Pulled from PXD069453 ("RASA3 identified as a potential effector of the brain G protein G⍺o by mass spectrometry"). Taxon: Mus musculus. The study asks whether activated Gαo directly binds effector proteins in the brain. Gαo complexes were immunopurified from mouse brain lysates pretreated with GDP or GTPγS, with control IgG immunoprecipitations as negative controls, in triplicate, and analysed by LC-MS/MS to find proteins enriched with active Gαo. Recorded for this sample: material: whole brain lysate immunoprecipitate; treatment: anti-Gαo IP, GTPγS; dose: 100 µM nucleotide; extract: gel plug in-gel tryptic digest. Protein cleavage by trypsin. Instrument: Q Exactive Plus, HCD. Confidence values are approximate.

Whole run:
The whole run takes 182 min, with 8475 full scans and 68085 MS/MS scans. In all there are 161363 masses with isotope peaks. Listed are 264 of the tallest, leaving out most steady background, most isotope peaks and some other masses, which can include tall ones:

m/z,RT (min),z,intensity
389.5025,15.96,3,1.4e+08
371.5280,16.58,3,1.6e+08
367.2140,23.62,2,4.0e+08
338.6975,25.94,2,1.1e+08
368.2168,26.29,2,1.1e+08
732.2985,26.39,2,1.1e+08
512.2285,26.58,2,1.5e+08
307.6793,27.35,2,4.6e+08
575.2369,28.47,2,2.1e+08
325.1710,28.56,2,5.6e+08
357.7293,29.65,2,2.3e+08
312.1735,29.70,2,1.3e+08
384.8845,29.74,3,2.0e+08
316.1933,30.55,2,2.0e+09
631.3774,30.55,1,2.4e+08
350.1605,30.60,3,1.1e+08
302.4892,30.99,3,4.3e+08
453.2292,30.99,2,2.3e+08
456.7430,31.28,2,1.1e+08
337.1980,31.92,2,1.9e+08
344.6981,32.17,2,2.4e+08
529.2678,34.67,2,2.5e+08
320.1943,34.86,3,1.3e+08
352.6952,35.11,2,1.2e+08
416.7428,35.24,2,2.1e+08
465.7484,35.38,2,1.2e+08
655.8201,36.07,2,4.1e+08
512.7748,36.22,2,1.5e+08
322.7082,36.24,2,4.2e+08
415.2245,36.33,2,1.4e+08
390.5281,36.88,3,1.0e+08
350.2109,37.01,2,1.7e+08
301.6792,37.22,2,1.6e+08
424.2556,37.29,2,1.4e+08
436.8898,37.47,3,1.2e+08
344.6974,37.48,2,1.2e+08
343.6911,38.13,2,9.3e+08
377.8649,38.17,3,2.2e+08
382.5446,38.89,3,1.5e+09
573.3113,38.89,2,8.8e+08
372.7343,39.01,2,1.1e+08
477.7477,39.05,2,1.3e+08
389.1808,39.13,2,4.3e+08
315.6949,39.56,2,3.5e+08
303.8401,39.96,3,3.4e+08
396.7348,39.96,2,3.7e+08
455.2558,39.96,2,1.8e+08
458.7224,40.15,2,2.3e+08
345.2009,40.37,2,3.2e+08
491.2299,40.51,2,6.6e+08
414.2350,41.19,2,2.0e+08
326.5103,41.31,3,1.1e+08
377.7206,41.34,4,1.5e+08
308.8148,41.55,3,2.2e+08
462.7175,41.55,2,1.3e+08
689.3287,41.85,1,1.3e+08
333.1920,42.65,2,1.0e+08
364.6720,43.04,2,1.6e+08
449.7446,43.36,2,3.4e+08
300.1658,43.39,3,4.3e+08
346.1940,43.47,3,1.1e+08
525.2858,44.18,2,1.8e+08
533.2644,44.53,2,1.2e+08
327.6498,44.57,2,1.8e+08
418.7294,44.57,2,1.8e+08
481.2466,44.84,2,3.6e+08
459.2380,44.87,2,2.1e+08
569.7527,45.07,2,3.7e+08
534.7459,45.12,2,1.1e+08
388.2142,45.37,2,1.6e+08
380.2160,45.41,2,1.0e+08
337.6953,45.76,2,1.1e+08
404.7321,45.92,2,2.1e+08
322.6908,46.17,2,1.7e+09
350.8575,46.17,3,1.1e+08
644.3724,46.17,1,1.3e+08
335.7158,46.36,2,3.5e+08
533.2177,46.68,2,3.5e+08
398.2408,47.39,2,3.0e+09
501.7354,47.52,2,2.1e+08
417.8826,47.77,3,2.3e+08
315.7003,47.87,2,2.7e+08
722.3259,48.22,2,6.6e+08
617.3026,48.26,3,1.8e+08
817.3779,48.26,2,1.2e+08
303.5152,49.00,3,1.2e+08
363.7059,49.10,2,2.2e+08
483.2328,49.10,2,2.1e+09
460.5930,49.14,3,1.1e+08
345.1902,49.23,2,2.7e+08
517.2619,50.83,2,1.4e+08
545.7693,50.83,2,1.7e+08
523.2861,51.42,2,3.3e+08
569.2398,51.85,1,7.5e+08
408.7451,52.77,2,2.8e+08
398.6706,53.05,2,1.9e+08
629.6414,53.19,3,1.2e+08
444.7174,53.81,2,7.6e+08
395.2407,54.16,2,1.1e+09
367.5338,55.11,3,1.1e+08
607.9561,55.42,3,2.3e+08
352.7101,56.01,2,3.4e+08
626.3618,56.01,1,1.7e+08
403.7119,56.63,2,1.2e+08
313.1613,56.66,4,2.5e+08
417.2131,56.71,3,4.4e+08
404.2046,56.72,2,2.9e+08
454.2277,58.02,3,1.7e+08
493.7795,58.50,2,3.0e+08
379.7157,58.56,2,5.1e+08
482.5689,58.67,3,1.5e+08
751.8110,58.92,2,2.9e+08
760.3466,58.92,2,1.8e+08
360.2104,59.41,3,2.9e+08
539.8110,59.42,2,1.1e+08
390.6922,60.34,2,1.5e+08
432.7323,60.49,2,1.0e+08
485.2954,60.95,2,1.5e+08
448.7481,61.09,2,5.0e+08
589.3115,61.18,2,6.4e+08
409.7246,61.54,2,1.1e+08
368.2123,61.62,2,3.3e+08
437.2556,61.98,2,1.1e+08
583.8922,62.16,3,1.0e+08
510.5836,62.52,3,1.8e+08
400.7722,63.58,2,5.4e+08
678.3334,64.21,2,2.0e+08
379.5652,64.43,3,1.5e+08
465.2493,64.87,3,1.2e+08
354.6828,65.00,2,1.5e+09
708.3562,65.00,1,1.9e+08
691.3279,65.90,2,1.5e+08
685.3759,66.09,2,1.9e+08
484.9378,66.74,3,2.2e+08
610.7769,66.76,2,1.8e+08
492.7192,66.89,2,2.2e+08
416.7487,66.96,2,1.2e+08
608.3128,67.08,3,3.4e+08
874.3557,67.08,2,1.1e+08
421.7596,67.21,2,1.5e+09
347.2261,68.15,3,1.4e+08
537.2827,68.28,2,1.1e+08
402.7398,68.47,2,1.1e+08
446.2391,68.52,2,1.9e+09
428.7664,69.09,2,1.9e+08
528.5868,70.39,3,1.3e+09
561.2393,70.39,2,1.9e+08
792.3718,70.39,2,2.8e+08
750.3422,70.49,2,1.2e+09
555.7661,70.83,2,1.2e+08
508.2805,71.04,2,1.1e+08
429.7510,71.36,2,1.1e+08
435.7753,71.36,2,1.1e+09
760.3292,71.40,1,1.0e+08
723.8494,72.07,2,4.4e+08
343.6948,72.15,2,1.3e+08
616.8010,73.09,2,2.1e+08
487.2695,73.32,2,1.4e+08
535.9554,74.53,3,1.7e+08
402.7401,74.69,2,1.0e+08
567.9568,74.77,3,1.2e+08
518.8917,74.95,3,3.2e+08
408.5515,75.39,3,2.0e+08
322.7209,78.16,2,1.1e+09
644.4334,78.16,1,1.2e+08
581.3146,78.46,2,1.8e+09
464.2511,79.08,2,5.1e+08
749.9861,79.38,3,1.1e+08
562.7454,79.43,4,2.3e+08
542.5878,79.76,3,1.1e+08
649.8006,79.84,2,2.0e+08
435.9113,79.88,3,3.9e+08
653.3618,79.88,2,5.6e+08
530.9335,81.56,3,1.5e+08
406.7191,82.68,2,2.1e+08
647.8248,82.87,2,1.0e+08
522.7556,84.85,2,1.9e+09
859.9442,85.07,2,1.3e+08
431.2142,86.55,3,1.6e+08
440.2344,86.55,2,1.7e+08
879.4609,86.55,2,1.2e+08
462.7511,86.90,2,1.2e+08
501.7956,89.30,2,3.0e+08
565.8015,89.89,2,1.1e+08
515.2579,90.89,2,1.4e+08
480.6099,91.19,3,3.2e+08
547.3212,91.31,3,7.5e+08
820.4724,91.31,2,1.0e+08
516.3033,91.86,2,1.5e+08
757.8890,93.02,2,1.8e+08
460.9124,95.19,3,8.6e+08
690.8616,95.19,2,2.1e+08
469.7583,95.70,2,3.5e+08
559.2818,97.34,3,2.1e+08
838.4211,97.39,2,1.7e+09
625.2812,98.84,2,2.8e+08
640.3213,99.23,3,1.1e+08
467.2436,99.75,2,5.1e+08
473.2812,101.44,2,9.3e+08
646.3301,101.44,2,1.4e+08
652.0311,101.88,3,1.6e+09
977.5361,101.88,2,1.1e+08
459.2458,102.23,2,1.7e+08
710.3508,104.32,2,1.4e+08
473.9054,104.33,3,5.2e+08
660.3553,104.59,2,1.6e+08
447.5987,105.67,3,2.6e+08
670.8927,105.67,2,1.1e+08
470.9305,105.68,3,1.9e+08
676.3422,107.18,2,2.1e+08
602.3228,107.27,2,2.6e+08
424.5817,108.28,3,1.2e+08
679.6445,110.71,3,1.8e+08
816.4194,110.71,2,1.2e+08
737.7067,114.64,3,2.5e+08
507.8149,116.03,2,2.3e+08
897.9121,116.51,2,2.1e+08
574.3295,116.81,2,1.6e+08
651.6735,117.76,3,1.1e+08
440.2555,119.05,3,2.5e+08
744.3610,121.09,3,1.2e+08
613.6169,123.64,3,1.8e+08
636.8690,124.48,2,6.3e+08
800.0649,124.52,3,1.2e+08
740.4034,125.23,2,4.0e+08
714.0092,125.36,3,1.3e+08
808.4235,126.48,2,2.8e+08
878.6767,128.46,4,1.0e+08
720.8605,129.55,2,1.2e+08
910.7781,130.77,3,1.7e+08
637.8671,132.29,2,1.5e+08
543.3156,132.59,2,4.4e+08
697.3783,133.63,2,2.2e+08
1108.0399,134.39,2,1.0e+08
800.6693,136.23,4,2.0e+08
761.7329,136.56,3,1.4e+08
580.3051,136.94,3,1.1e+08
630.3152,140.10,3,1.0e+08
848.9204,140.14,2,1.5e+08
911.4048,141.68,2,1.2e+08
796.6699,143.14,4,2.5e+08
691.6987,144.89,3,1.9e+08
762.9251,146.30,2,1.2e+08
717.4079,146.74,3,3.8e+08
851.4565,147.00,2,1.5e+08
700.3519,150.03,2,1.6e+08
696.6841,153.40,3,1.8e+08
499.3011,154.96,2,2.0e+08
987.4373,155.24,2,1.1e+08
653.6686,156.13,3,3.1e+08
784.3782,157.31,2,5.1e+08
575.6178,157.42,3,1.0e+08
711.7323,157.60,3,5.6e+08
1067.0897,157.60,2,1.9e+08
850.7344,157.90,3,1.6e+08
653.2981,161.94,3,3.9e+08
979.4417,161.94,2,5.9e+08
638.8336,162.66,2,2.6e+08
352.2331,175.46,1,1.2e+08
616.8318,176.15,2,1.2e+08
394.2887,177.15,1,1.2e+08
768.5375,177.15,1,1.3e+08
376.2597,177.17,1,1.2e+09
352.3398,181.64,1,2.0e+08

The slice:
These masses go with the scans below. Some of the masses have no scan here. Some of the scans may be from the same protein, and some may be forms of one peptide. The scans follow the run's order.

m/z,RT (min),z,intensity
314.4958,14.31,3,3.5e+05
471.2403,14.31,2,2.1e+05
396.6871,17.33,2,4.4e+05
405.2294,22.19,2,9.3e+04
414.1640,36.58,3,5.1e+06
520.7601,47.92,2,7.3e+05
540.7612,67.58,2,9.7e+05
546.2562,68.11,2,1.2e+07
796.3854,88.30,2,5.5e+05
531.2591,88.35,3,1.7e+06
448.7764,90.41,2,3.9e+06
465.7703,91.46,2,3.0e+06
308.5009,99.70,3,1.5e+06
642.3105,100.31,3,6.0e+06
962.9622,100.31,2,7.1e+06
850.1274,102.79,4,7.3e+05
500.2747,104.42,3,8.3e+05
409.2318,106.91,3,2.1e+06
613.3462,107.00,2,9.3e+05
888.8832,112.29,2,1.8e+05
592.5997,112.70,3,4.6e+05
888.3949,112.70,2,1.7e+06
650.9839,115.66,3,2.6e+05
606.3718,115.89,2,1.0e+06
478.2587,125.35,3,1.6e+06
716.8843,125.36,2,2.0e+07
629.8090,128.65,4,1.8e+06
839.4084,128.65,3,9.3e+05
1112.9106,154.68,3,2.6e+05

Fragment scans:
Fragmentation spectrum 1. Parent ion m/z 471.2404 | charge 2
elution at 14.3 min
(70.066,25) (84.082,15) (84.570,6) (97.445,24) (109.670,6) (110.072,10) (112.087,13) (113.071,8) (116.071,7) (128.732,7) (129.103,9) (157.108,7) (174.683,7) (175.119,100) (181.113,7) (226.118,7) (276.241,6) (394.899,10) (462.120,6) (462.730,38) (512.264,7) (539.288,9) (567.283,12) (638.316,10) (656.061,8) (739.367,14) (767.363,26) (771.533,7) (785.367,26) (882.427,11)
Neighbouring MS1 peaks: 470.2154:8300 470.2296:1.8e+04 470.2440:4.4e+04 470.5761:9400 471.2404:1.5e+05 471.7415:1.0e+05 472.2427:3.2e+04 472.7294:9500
Peak assignments: H immonium = 110.072, R-NH3 immonium = 112.087, y1-H2O = 157.108, y1 = 175.119, parent-NH3^2+ = 462.730, y4 = 512.264, a4 = 539.288, b4 = 567.283, b5 = 638.316, a6 = 739.367, b6 = 767.363, y6 = 785.367
Matches:
- RLC(cam)HAER | very strong

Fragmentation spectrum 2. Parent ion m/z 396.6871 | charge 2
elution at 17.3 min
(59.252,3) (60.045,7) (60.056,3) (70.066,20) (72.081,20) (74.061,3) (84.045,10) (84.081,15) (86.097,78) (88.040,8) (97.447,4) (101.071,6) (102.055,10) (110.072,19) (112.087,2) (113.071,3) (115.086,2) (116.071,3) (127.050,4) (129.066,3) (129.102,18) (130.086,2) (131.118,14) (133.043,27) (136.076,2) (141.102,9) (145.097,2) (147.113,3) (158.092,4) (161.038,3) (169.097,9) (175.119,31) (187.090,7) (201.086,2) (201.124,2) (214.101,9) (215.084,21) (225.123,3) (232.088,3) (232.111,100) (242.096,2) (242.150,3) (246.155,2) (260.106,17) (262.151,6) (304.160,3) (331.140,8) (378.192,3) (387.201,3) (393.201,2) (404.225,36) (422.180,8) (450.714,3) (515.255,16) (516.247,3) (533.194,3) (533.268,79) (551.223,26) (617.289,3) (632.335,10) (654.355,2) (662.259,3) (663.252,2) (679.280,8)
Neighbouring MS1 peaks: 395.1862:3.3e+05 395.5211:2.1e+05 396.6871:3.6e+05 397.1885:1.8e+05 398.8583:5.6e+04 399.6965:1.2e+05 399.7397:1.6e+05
Peak assignments: V immonium = 72.081, T immonium = 74.061, E-H2O immonium = 84.045, E immonium = 102.055, R-NH3 immonium = 112.087, a1 = 133.043, y1-NH3 = 158.092, y1 = 175.119, a2 = 232.111, b2-H2O = 242.096, y2 = 246.155, b2 = 260.106, y4-NH3 = 387.201, y4 = 404.225, y5-H2O = 515.255, y5 = 533.268, y6 = 632.335
Matches:
- C(cam)VEGTAR | very strong

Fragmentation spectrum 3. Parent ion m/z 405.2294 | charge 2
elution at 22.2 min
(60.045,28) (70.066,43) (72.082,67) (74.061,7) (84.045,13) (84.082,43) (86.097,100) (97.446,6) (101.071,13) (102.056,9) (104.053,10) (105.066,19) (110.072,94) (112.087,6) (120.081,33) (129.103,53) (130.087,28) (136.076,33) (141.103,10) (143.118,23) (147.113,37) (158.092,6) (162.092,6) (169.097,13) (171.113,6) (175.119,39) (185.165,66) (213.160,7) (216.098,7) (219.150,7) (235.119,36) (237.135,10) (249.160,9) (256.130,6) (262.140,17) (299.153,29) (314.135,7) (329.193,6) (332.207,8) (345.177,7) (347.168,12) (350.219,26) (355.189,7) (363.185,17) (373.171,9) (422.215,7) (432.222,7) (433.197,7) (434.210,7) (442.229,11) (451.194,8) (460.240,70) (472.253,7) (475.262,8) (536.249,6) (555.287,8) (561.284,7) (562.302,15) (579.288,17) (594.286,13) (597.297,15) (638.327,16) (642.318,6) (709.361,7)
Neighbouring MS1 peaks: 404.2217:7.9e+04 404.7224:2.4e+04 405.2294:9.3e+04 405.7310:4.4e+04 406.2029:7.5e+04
Peak assignments: P immonium = 70.066, V immonium = 72.082, T immonium = 74.061, K-NH3 immonium = 84.082, L/I immonium = 86.097, H immonium = 110.072, y1-H2O = 129.103, y1-NH3 = 130.087, y1 = 147.113, a2 = 185.165, b2 = 213.160, int. HP = 235.119, int. VH = 237.135, y2 = 262.140, y5^2+ = 299.153, int. PTD = 314.135, b3-H2O = 332.207, y3-H2O = 345.177, b3 = 350.219, y3 = 363.185, y4-H2O = 442.229, int. HPTD = 451.194, y4 = 460.240, y5-H2O = 579.288, y5 = 597.297
Matches:
- LVHPTDK | very strong

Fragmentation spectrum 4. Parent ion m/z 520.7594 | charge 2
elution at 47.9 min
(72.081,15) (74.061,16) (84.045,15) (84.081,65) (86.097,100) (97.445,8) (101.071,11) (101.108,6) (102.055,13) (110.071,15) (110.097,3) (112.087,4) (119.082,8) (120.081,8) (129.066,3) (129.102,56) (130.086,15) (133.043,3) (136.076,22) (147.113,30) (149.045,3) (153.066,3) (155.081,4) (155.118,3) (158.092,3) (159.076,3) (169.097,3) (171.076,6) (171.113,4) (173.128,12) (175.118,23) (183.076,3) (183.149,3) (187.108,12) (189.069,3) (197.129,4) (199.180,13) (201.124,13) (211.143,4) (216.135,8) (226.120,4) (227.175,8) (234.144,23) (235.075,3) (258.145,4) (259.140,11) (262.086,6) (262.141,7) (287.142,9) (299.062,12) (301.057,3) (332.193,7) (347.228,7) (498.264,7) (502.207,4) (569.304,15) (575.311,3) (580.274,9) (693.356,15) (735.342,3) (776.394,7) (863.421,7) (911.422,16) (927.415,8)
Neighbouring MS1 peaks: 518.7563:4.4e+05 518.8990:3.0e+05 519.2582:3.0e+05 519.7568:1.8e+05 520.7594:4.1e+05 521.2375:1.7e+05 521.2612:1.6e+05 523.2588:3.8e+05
Peak assignments: T immonium = 74.061, K-NH3 immonium = 84.081, L/I immonium = 86.097, K immonium = 101.108, y1-H2O = 129.102, y1-NH3 = 130.086, y1 = 147.113, a2 = 173.128, b2 = 201.124, y2-H2O = 216.135, y2 = 234.144, y5 = 580.274, y6 = 693.356, y7-CH4SO = 776.394, y8-CH4SO = 863.421, y8 = 927.415
Matches:
- LSM(ox)INTMSK | very strong

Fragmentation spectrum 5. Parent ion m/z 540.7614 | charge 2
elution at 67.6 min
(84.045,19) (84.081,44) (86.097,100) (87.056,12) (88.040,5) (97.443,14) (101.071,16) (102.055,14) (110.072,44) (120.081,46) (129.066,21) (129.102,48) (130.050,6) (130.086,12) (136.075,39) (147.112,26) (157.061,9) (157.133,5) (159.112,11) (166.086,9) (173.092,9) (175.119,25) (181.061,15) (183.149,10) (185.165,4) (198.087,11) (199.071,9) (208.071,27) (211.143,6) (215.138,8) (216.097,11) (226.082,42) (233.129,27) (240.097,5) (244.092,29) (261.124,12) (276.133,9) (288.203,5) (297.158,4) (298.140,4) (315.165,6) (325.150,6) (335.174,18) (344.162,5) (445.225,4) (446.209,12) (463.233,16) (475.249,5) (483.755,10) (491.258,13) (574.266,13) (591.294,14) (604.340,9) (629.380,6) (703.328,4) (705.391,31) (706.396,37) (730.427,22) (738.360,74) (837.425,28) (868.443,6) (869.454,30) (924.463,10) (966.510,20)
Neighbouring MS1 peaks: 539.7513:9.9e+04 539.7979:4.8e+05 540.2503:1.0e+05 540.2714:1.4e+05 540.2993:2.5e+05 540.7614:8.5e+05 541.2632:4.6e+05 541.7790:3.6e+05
Peak assignments: Q-NH3 immonium = 84.045, K-NH3 immonium = 84.081, N immonium = 87.056, Q immonium = 101.071, F immonium = 120.081, a1 = 129.066, y1-H2O = 129.102, y1-NH3 = 130.086, y1 = 147.112, b1 = 157.061, a2 = 216.097, b2-H2O = 226.082, b2 = 244.092, y2-NH3 = 261.124, a3 = 315.165, b3-H2O = 325.150, y3 = 335.174, y4-H2O = 445.225, y4-NH3 = 446.209, y4 = 463.233, y5-NH3 = 574.266, y5 = 591.294, y6 = 738.360, y7 = 837.425, y8 = 924.463
Matches:
- (ac)-NSVFQQGMK | strong

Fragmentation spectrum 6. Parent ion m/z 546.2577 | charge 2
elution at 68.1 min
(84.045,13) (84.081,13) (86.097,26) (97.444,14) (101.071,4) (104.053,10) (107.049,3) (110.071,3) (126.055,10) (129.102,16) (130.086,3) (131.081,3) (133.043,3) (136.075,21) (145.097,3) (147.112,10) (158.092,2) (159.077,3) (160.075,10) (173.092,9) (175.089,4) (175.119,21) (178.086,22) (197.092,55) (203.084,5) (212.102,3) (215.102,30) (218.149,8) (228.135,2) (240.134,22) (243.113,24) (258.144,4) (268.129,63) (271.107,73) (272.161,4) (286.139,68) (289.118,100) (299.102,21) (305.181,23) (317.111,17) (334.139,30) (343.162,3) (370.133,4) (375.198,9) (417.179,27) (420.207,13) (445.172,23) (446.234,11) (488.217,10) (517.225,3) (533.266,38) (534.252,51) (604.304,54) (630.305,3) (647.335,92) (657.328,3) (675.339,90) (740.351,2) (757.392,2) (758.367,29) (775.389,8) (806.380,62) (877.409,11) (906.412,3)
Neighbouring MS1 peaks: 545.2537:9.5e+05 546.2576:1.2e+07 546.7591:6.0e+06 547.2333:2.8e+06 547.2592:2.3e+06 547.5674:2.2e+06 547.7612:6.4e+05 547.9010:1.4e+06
Peak assignments: E-H2O immonium = 84.045, M immonium = 104.053, int. AS-CO = 131.081, int. TA-CO = 145.097, y1-NH3 = 158.092, int. AS = 159.077, int. TA = 173.092, int. AM-CO = 175.089, y1 = 175.119, b2-H2O = 197.092, int. AM = 203.084, b2 = 215.102, a3 = 258.144, b3-H2O = 268.129, b3 = 286.139, y3 = 375.198, b4 = 417.179, y4 = 446.234, b5 = 488.217, y5 = 533.266, y6 = 604.304, y7-H2O = 657.328, y7 = 675.339, y8 = 806.380, y9 = 877.409
Matches:
- (ac)-ATAMAASAAER | strong

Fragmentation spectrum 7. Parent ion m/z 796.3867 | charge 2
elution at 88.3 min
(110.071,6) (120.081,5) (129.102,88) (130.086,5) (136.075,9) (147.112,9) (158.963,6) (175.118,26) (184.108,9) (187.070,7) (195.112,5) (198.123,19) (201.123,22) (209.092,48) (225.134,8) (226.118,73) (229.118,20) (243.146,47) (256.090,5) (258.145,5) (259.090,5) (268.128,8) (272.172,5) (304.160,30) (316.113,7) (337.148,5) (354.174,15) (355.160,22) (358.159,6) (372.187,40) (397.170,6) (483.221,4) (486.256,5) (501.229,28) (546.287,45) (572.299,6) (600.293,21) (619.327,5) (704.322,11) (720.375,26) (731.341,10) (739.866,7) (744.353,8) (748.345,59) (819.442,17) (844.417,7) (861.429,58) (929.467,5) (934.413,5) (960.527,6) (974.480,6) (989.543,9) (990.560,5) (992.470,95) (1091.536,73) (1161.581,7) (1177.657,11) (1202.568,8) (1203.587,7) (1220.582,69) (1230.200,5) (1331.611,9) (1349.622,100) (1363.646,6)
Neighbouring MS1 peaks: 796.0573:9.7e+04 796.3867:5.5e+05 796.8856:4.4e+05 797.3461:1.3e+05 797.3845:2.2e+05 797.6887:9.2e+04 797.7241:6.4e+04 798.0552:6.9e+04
Peak assignments: y1-H2O = 129.102, y1-NH3 = 130.086, y1 = 147.112, a2 = 201.123, b2 = 229.118, y11-H2O^2+ = 572.299, y5 = 619.327, y6 = 720.375, y7 = 819.442, y9 = 989.543, y11 = 1161.581, y13 = 1363.646
Matches:
- IDSDGDGLVTTEELK | strong

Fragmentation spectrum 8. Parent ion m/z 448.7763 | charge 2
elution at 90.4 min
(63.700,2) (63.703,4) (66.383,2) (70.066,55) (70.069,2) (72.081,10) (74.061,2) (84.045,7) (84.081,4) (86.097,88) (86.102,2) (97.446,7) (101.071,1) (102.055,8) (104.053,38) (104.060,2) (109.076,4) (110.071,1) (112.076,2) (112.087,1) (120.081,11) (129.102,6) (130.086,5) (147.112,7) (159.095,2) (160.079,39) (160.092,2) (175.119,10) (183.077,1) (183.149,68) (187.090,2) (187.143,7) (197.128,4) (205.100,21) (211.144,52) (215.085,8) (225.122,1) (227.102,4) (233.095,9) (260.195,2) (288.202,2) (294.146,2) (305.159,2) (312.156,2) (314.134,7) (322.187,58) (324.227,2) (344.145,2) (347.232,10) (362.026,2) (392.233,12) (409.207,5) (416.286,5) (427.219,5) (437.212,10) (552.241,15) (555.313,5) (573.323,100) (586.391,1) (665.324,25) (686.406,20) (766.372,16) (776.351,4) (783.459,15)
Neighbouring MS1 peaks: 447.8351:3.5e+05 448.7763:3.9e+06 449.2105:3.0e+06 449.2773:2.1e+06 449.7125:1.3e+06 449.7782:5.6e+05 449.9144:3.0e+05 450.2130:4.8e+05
Peak assignments: P immonium = 70.066, E-H2O immonium = 84.045, K-NH3 immonium = 84.081, L/I immonium = 86.097, E immonium = 102.055, y1-H2O = 129.102, y1-NH3 = 130.086, y1 = 147.112, a2 = 183.149, b2 = 211.144, int. PE = 227.102, y2 = 260.195, int. PES = 314.134, b3 = 324.227, y3 = 347.232, y7^2+ = 392.233, int. LPES = 427.219, y5-H2O = 555.313, y5 = 573.323, y6 = 686.406, y7 = 783.459
Matches:
- LPLPESLK | very strong

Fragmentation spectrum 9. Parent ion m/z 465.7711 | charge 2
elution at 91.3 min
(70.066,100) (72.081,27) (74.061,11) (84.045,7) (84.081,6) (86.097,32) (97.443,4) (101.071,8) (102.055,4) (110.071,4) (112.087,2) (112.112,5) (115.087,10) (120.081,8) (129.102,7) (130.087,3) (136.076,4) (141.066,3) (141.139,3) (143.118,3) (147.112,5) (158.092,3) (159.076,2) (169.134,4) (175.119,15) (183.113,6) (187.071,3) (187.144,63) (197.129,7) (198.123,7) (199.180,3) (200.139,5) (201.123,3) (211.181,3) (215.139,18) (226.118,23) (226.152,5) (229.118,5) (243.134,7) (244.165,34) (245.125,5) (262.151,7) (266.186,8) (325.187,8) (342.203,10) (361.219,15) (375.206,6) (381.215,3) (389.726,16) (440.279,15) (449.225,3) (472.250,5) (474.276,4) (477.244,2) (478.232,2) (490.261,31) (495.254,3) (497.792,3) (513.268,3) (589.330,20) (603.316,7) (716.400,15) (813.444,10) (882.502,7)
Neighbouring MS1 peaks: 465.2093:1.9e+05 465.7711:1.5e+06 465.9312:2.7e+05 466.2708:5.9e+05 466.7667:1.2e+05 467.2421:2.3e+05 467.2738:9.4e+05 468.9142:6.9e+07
Peak assignments: P immonium = 70.066, V immonium = 72.081, a1 = 74.061, E-H2O immonium = 84.045, K-NH3 immonium = 84.081, L/I immonium = 86.097, E immonium = 102.055, y1-H2O = 129.102, y1-NH3 = 130.087, y1 = 147.112, a2 = 187.144, b2-H2O = 197.129, int. EV-CO = 201.123, b2 = 215.139, y2-H2O = 226.152, int. EV = 229.118, int. IE = 243.134, y2 = 244.165, int. IEV = 342.203, y3 = 375.206, y4 = 474.276, y5 = 603.316, y6 = 716.400
Matches:
- TLIEVMPK | very strong

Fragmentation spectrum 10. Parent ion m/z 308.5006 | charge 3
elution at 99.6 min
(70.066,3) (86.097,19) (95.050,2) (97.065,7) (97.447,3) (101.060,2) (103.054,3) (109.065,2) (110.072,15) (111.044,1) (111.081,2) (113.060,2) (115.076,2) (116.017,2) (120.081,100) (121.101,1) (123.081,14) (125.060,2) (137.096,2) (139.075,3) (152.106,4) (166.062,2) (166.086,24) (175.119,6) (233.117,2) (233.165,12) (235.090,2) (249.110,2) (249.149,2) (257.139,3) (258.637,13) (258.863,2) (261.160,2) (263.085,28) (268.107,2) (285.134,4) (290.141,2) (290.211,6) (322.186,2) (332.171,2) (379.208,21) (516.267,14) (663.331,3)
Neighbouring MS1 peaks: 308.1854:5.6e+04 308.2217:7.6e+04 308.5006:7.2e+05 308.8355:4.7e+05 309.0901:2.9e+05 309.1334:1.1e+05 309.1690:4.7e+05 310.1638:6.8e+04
Peak assignments: L/I immonium = 86.097, H immonium = 110.072, F immonium = 120.081, y1 = 175.119, a2 = 233.165, int. FH-CO = 257.139, y4^2+ = 258.637, b2 = 261.160, int. FH = 285.134, y2 = 322.186, y5^2+ = 332.171, y3 = 379.208, y4 = 516.267, y5 = 663.331
Matches:
- FLFHGFR | very strong

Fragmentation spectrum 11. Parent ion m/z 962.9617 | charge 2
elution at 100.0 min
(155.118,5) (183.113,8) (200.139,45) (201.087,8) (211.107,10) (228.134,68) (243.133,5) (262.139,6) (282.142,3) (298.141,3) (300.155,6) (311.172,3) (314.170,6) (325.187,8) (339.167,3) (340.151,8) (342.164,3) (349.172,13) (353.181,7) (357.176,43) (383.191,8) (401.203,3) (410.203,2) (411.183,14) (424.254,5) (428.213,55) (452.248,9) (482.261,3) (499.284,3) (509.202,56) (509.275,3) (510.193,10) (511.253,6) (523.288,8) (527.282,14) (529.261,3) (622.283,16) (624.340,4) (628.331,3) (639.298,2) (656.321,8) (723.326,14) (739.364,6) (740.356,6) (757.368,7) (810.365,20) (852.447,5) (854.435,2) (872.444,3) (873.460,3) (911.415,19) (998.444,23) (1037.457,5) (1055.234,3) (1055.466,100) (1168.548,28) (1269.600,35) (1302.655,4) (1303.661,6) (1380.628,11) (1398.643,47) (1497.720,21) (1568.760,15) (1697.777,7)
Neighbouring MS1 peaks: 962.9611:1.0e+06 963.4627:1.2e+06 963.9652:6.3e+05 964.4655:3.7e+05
Peak assignments: a2 = 200.139, int. EA = 201.087, b2-NH3 = 211.107, b2 = 228.134, int. LE = 243.133, y2 = 262.139, int. EAV-H2O = 282.142, int. EAV = 300.155, int. LEA = 314.170, b3-H2O = 339.167, b3-NH3 = 340.151, y3 = 349.172, b3 = 357.176, int. AVET = 401.203, b4-H2O = 410.203, b4-NH3 = 411.183, b4 = 428.213, a5 = 499.284, y4 = 509.202, b5-H2O = 509.275, b5 = 527.282, y5 = 622.283, a6 = 628.331, b6-NH3 = 639.298, b6 = 656.321, y6 = 723.326, b7-H2O = 739.364, b7 = 757.368, y7 = 810.365, b8-H2O = 852.447, y8 = 911.415, y9 = 998.444, y10-H2O = 1037.457, y10 = 1055.466, y11 = 1168.548, y12 = 1269.600, y13-H2O = 1380.628, y13 = 1398.643, y14 = 1497.720, y15 = 1568.760, y16 = 1697.777
Matches:
- NLEAVETLGSTSTIC(cam)SDK | very strong

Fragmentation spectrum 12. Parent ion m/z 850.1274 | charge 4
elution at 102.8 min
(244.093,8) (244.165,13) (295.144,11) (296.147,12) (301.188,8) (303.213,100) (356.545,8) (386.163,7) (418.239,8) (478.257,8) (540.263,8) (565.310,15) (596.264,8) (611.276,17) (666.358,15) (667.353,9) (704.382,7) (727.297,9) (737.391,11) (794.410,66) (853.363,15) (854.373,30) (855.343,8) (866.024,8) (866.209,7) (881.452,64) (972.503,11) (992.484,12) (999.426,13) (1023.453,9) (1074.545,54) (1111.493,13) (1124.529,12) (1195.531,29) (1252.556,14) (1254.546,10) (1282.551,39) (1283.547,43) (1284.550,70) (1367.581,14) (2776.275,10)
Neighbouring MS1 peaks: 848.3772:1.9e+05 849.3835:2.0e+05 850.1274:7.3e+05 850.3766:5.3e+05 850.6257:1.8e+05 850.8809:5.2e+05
Peak assignments: y2 = 303.213, y3 = 418.239, b5 = 540.263, y4 = 565.310, y5 = 666.358, y6 = 737.391, y7 = 794.410, y8 = 881.452, y9-NH3 = 992.484, y10 = 1124.529, y22-NH3^2+ = 1254.546
Matches:
- MTVAHM(ox)WFDNQIHEADTTEDQSGATFDKR | strong

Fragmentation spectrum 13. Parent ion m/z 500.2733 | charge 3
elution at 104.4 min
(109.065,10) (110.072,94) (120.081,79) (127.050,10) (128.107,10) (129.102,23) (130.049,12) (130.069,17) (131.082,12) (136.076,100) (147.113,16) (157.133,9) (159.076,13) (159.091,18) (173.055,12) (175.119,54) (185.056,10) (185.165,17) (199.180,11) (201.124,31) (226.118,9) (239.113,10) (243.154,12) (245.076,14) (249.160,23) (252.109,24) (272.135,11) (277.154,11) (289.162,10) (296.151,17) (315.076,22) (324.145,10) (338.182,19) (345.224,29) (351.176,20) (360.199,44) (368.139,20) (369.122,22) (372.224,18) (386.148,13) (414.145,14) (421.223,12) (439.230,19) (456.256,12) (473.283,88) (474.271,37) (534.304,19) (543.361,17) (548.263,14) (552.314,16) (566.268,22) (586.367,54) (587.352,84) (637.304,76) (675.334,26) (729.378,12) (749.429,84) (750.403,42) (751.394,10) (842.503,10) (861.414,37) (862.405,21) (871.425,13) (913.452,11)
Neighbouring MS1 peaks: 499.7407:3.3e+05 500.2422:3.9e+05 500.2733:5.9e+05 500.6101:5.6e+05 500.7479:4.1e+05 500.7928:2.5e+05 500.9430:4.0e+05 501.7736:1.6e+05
Peak assignments: H immonium = 110.072, Y immonium = 136.076, y1 = 175.119, int. IY-CO = 249.160, b2 = 252.109, y2-NH3 = 272.135, int. IY = 277.154, y2 = 289.162, b3 = 351.176, y3 = 360.199, y4-NH3 = 456.256, y4 = 473.283, b5 = 566.268, y5 = 586.367, b6 = 637.304, y6 = 749.429, b8 = 913.452
Matches:
- NHVSQAIYLLANR | very strong

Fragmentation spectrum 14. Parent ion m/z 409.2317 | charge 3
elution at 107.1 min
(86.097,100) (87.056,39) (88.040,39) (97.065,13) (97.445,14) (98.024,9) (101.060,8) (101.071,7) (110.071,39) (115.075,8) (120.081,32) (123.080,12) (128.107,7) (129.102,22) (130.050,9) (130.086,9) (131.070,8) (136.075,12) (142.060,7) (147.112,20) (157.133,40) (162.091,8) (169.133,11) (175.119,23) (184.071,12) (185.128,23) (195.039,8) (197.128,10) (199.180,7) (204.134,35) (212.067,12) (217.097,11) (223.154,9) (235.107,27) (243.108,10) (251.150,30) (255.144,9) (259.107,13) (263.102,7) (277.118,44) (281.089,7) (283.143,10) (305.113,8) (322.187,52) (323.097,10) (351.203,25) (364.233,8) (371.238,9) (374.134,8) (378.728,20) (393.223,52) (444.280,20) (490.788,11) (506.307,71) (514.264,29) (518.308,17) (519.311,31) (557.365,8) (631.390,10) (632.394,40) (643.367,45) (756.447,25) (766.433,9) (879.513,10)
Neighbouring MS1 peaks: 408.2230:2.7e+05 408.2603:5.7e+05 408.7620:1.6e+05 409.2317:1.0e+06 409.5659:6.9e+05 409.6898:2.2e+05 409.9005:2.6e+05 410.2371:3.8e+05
Peak assignments: L/I immonium = 86.097, a1 = 87.056, Q immonium = 101.071, H immonium = 110.071, F immonium = 120.081, int. LA-CO = 157.133, y1 = 175.119, int. LA = 185.128, b2-NH3 = 212.067, int. LH-CO = 223.154, int. NQ = 243.108, int. LH = 251.150, y2 = 322.187, int. LLH = 364.233, y6^2+ = 378.728, y3 = 393.223, y8-NH3^2+ = 490.788, y4 = 506.307, y5 = 643.367, y6 = 756.447
Matches:
- NNQLLHLAFR | very strong

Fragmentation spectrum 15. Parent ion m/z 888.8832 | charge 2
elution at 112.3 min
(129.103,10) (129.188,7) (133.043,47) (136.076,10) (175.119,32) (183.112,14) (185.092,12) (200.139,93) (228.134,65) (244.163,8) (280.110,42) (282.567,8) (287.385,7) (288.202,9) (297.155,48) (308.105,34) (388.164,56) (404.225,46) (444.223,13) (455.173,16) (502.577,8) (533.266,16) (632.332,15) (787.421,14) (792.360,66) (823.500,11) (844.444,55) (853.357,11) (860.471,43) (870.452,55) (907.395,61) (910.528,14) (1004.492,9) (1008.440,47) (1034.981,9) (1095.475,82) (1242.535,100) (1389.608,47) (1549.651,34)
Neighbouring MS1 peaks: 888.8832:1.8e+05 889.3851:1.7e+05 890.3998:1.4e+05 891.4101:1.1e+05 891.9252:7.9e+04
Compared with scan 2, this peptide measures about 984.39 Da heavier. Shared peaks include that scan's y1, y4, y5 and y6.
Peak assignments: C(cam) immonium = 133.043, y1 = 175.119, a2 = 200.139, b2 = 228.134, int. C(cam)F-CO = 280.110, int. C(cam)F = 308.105, b3 = 388.164, y4 = 404.225, int. C(cam)FF = 455.173, y5 = 533.266, y6 = 632.332, y7 = 792.360, b7-NH3 = 853.357, y8 = 907.395, y9 = 1008.440, y10 = 1095.475, y11 = 1242.535, y12 = 1389.608, y13 = 1549.651
Matches:
- NIC(cam)FFSTN(deam)C(cam)VEGTAR | very strong

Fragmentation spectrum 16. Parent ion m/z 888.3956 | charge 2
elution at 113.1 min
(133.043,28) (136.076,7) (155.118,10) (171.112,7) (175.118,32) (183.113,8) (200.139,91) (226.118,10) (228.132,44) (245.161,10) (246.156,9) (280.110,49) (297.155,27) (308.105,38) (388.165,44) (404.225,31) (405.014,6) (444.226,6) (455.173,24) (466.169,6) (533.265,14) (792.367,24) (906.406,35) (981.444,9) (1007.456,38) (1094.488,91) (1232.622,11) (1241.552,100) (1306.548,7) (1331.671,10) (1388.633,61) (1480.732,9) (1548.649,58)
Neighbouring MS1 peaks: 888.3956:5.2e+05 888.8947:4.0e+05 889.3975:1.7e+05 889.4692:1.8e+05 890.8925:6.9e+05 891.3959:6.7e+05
Compared with scan 15, the neutral mass is about 0.98 Da lighter. Recurring here: that scan's b2, b3, y1, y4, y5 and y7. Shifted by that mass: scan 15's y8 to 906.406, y9 to 1007.456, y10 to 1094.488, y11 to 1241.552, y12 to 1388.633.
Peak assignments: C(cam) immonium = 133.043, y1 = 175.118, a2 = 200.139, b2 = 228.132, y2 = 246.156, int. C(cam)F-CO = 280.110, int. C(cam)F = 308.105, b3 = 388.165, y4 = 404.225, int. C(cam)FF = 455.173, y5 = 533.265, y7 = 792.367, y8 = 906.406, y9 = 1007.456, y10 = 1094.488, y11 = 1241.552, y12 = 1388.633, y13 = 1548.649
Matches:
- NIC(cam)FFSTNC(cam)VEGTAR | very strong

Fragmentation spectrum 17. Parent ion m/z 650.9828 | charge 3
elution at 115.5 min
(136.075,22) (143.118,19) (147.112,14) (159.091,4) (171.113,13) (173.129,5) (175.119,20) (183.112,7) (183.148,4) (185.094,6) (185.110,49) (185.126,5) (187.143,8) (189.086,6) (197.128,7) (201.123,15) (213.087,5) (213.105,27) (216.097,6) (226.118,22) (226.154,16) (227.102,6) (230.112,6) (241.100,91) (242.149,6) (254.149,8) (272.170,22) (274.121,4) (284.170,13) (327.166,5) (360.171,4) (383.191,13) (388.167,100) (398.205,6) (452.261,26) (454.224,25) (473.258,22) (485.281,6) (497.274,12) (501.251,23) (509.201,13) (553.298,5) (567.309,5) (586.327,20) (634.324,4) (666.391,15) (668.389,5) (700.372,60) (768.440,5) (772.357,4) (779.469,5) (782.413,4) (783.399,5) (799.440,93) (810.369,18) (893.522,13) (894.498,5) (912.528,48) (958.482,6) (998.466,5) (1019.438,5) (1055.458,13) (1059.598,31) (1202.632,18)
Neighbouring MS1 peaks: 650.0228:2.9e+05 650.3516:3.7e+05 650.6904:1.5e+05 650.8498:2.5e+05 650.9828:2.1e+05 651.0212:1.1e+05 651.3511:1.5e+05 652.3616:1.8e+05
Peak assignments: y1 = 147.112, a2 = 226.154, b2 = 254.149, b3 = 383.191, b4 = 454.224, y4 = 509.201, b5 = 553.298, y7 = 810.369, y10 = 1055.458
Matches:
- (+26)-NLEAVETLGSTSTIC(cam)SDK | weak

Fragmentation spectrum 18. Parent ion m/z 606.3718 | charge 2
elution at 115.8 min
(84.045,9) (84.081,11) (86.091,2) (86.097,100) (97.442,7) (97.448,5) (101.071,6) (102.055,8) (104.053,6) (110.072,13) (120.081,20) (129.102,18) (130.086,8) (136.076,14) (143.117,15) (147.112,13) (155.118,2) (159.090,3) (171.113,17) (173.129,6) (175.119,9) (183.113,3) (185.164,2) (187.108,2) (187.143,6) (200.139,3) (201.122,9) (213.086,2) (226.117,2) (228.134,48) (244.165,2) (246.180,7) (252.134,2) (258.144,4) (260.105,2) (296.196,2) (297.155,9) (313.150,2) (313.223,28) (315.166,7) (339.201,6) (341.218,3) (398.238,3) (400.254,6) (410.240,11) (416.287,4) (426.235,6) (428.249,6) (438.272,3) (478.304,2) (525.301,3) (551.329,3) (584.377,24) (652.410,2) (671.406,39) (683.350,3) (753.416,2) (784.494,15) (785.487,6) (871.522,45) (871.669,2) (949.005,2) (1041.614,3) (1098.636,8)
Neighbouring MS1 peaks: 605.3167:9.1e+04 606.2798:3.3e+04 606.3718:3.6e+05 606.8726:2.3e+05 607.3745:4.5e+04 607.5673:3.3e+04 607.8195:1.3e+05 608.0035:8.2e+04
Peak assignments: K-NH3 immonium = 84.081, L/I immonium = 86.097, y1-H2O = 129.102, y1-NH3 = 130.086, a2 = 143.117, y1 = 147.112, b2 = 171.113, int. LS-CO = 173.129, int. LS-H2O = 183.113, a3 = 200.139, int. LS = 201.122, int. PAG = 226.117, b3 = 228.134, y2 = 246.180, int. GLS = 258.144, int. SPAG = 313.150, a4 = 313.223, int. GGLS = 315.166, int. PAGI = 339.201, b4 = 341.218, a5 = 400.254, b5-H2O = 410.240, y4 = 416.287, b5 = 428.249, int. PAGIV = 438.272, y6 = 584.377, y7 = 671.406, y8 = 784.494, y9 = 871.522, y11 = 1041.614, y12 = 1098.636
Matches:
- LGGLSISPAGIVK | very strong

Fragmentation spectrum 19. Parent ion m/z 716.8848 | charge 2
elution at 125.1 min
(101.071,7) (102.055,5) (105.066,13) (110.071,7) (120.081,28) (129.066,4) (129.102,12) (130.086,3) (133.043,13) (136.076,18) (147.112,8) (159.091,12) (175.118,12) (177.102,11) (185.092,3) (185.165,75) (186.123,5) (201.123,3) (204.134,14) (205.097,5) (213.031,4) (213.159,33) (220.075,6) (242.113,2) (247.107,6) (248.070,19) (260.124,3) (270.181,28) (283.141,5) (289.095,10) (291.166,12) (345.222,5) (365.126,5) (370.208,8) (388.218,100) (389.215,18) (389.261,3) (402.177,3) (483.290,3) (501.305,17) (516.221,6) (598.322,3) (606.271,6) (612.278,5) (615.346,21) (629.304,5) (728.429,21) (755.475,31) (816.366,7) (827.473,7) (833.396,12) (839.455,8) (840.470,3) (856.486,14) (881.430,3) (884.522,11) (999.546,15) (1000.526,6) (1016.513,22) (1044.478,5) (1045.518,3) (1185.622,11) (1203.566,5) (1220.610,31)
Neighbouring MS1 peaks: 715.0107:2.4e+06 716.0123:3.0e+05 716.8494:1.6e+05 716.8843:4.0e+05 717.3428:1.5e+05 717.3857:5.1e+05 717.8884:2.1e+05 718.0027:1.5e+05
Peak assignments: Q immonium = 101.071, F immonium = 120.081, y1-H2O = 129.102, y1-NH3 = 130.086, C(cam) immonium = 133.043, y1 = 147.112, int. GF-CO = 177.102, int. PS = 185.092, a2 = 185.165, y2-H2O = 186.123, y2 = 204.134, int. GF = 205.097, b2 = 213.159, int. PSG = 242.113, b3 = 270.181, int. C(cam)Q = 289.095, y3 = 291.166, int. GFC(cam) = 365.126, y4-H2O = 370.208, y4 = 388.218, int. C(cam)QL = 402.177, y5-H2O = 483.290, y5 = 501.305, int. C(cam)QLN = 516.221, y6-NH3 = 598.322, y6 = 615.346, y7 = 728.429, y8-NH3 = 839.455, y8 = 856.486, y9 = 1016.513, y11 = 1220.610
Matches:
- VLGFC(cam)QLNLPSGK | very strong

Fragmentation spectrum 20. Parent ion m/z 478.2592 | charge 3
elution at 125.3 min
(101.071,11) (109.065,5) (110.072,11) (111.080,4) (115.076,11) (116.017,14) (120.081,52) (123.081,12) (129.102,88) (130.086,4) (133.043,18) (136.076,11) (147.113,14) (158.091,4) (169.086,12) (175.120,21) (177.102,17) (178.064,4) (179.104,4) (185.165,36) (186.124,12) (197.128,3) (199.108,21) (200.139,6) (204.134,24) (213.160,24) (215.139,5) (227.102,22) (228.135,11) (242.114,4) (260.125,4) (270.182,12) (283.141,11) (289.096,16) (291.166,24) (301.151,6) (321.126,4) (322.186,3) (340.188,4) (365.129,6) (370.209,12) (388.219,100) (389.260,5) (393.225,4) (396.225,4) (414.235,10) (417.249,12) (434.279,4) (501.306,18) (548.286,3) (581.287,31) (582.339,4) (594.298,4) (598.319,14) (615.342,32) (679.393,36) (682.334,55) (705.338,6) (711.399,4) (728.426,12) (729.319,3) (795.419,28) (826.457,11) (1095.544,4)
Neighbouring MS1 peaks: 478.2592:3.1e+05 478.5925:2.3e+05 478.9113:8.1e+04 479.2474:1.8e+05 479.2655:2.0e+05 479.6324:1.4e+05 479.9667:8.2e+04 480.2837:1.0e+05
The same neutral mass as scan 19, in a different charge state and at about the same time. The peaks in common include scan 19's b3, y1, y2, y3, y4, y5, y6 and y7.
Peak assignments: Q immonium = 101.071, F immonium = 120.081, y1-H2O = 129.102, y1-NH3 = 130.086, C(cam) immonium = 133.043, y1 = 147.113, a2 = 185.165, y2-H2O = 186.124, int. LN-CO = 200.139, y2 = 204.134, b2 = 213.160, int. LN = 228.135, int. PSG = 242.114, b3 = 270.182, int. C(cam)Q = 289.096, y3 = 291.166, int. GFC(cam) = 365.129, y4-H2O = 370.209, y4 = 388.219, b4 = 417.249, y5 = 501.306, y6-NH3 = 598.319, y6 = 615.342, b6 = 705.338, y7-NH3 = 711.399, y7 = 728.426
Matches:
- VLGFC(cam)QLNLPSGK | very strong

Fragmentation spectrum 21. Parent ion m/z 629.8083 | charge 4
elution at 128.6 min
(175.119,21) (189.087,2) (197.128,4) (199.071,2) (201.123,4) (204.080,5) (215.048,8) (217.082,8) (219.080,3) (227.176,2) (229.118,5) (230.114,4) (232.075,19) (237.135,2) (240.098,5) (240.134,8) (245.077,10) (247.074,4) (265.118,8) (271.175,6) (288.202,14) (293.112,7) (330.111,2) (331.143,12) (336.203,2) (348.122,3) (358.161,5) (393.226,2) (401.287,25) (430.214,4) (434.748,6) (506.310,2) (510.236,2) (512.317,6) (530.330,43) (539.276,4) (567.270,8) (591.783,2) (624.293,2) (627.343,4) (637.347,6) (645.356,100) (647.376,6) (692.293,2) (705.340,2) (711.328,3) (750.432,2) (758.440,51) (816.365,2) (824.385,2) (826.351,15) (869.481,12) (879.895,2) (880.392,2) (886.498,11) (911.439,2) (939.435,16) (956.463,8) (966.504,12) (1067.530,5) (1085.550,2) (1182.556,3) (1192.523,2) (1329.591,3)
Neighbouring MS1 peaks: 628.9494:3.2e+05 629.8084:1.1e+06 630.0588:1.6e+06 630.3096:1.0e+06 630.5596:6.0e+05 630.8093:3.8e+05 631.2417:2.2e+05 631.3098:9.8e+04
Peak assignments: y1 = 175.119, int. TS = 189.087, int. SE-H2O = 199.071, int. DL-CO = 201.123, a2 = 204.080, int. SE = 217.082, int. DM-CO = 219.080, int. IL = 227.176, int. DL = 229.118, b2 = 232.075, int. VH = 237.135, int. DE = 245.077, int. DM = 247.074, y2-NH3 = 271.175, y2 = 288.202, int. DMT-H2O = 330.111, b3 = 331.143, int. VVH = 336.203, int. DMT = 348.122, int. LDE = 358.161, int. VVHG = 393.226, y3 = 401.287, b4 = 430.214, y7-H2O^2+ = 434.748, y4-H2O = 512.317, y4 = 530.330, a5 = 539.276, b5 = 567.270, b11^2+ = 591.783, b6 = 624.293, y5-H2O = 627.343, y5 = 645.356, b7 = 711.328, y6 = 758.440, b8 = 826.351, y7-NH3 = 869.481, b16^2+ = 879.895, b16^2+ isotope = 880.392, y7 = 886.498, a9 = 911.439, b9 = 939.435, b10 = 1067.530, y9-NH3 = 1085.550, b11 = 1182.556
Matches:
- AC(cam)VVHGSDLKDMTSEQLDEILR | very strong

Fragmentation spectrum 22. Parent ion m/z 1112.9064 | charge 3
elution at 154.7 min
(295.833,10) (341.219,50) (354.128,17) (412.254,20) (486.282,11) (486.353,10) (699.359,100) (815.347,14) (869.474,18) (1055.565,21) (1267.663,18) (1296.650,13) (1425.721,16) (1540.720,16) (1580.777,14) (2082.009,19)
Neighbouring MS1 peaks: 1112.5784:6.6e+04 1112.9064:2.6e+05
Peak assignments: b3 = 341.219, b4 = 412.254, y6 = 699.359, y8 = 869.474, y10 = 1055.565, y12 = 1267.663, y14 = 1425.721, y15 = 1540.720, b31^2+ = 1580.777, y20 = 2082.009
Matches:
- NILAVSFAPLVQPSKNDN(deam)GTPDSVGLPPC(cam)AVR at M+2 | strong
- NILAVSFAPLVQPSKN(deam)DNGTPDSVGLPPC(cam)AVR at M+2 | very weak

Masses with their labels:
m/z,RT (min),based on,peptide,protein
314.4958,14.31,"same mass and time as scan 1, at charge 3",RLC(cam)HAER,Cyfip2 (or a close relative)
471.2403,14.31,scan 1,RLC(cam)HAER,Cyfip2 (or a close relative)
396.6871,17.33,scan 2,C(cam)VEGTAR,Atp1a2 (or a close relative)
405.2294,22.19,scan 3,LVHPTDK,Cyfip2 (or a close relative)
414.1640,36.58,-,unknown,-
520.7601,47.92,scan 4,LSM(ox)INTMSK,Sh3gl2
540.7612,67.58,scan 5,(ac)-NSVFQQGMK,Atp1a2 (or a close relative)
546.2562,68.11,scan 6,(ac)-ATAMAASAAER,Rogdi
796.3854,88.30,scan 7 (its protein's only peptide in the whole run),IDSDGDGLVTTEELK,Rcn1 (rests on one peptide)
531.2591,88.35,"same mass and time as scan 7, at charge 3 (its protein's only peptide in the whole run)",IDSDGDGLVTTEELK,Rcn1 (rests on one peptide)
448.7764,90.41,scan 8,LPLPESLK,Pcmtd1
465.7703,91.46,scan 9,TLIEVMPK,Cyfip2
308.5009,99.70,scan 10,FLFHGFR,Araf
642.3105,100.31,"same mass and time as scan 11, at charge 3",NLEAVETLGSTSTIC(cam)SDK,Atp1a2 (or a close relative)
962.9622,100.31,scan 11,NLEAVETLGSTSTIC(cam)SDK,Atp1a2 (or a close relative)
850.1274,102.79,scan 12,MTVAHM(ox)WFDNQIHEADTTEDQSGATFDKR,Atp1a2
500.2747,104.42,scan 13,NHVSQAIYLLANR,Rogdi
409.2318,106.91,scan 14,NNQLLHLAFR,Rogdi
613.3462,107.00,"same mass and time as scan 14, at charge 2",NNQLLHLAFR,Rogdi
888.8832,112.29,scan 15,NIC(cam)FFSTN(deam)C(cam)VEGTAR,Atp1a2
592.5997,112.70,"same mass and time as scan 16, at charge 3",NIC(cam)FFSTNC(cam)VEGTAR,Atp1a2
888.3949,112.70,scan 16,NIC(cam)FFSTNC(cam)VEGTAR,Atp1a2
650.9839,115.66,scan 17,(+26)-NLEAVETLGSTSTIC(cam)SDK (only a guess),"Atp1a2 (or a close relative), if the peptide is right"
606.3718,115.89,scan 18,LGGLSISPAGIVK,Hdac11
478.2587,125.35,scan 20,VLGFC(cam)QLNLPSGK,Atp1a2
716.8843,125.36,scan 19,VLGFC(cam)QLNLPSGK,Atp1a2
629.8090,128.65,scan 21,AC(cam)VVHGSDLKDMTSEQLDEILR,Atp1a2
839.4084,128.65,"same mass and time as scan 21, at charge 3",AC(cam)VVHGSDLKDMTSEQLDEILR,Atp1a2
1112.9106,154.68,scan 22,NILAVSFAPLVQPSKNDN(deam)GTPDSVGLPPC(cam)AVR at M+2,Pcmtd1

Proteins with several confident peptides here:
- Scans 1, 3 and 9: 3 peptides of Cytoplasmic FMR1-interacting protein 2 (Cyfip2, Q5SQX6). These scans cover residues 142-148, 415-421 and 950-957 of its 1253 residues. 2 of the peptides could also come from a close relative.
- Scans 2, 5, 11, 12, 15, 16, 19, 20 and 21: 7 peptides of Sodium/potassium-transporting ATPase subunit alpha-2 (Atp1a2, Q6PIE5). These scans cover residues 239-253, 358-375, 384-412, 549-561, 659-680 and 939-947 of its 1020 residues. 3 of the peptides could also come from a close relative. Scan 17 may belong here too.
- Scans 6, 13 and 14: 3 peptides of Protein rogdi homolog (Rogdi, Q3TDK6). These scans cover residues 2-12, 94-103 and 118-130 of its 287 residues.
- Scans 8 and 22: 2 peptides of Protein-L-isoaspartate O-methyltransferase domain-containing protein 1 (Pcmtd1, P59913). These scans cover residues 210-241 and 341-348 of its 357 residues.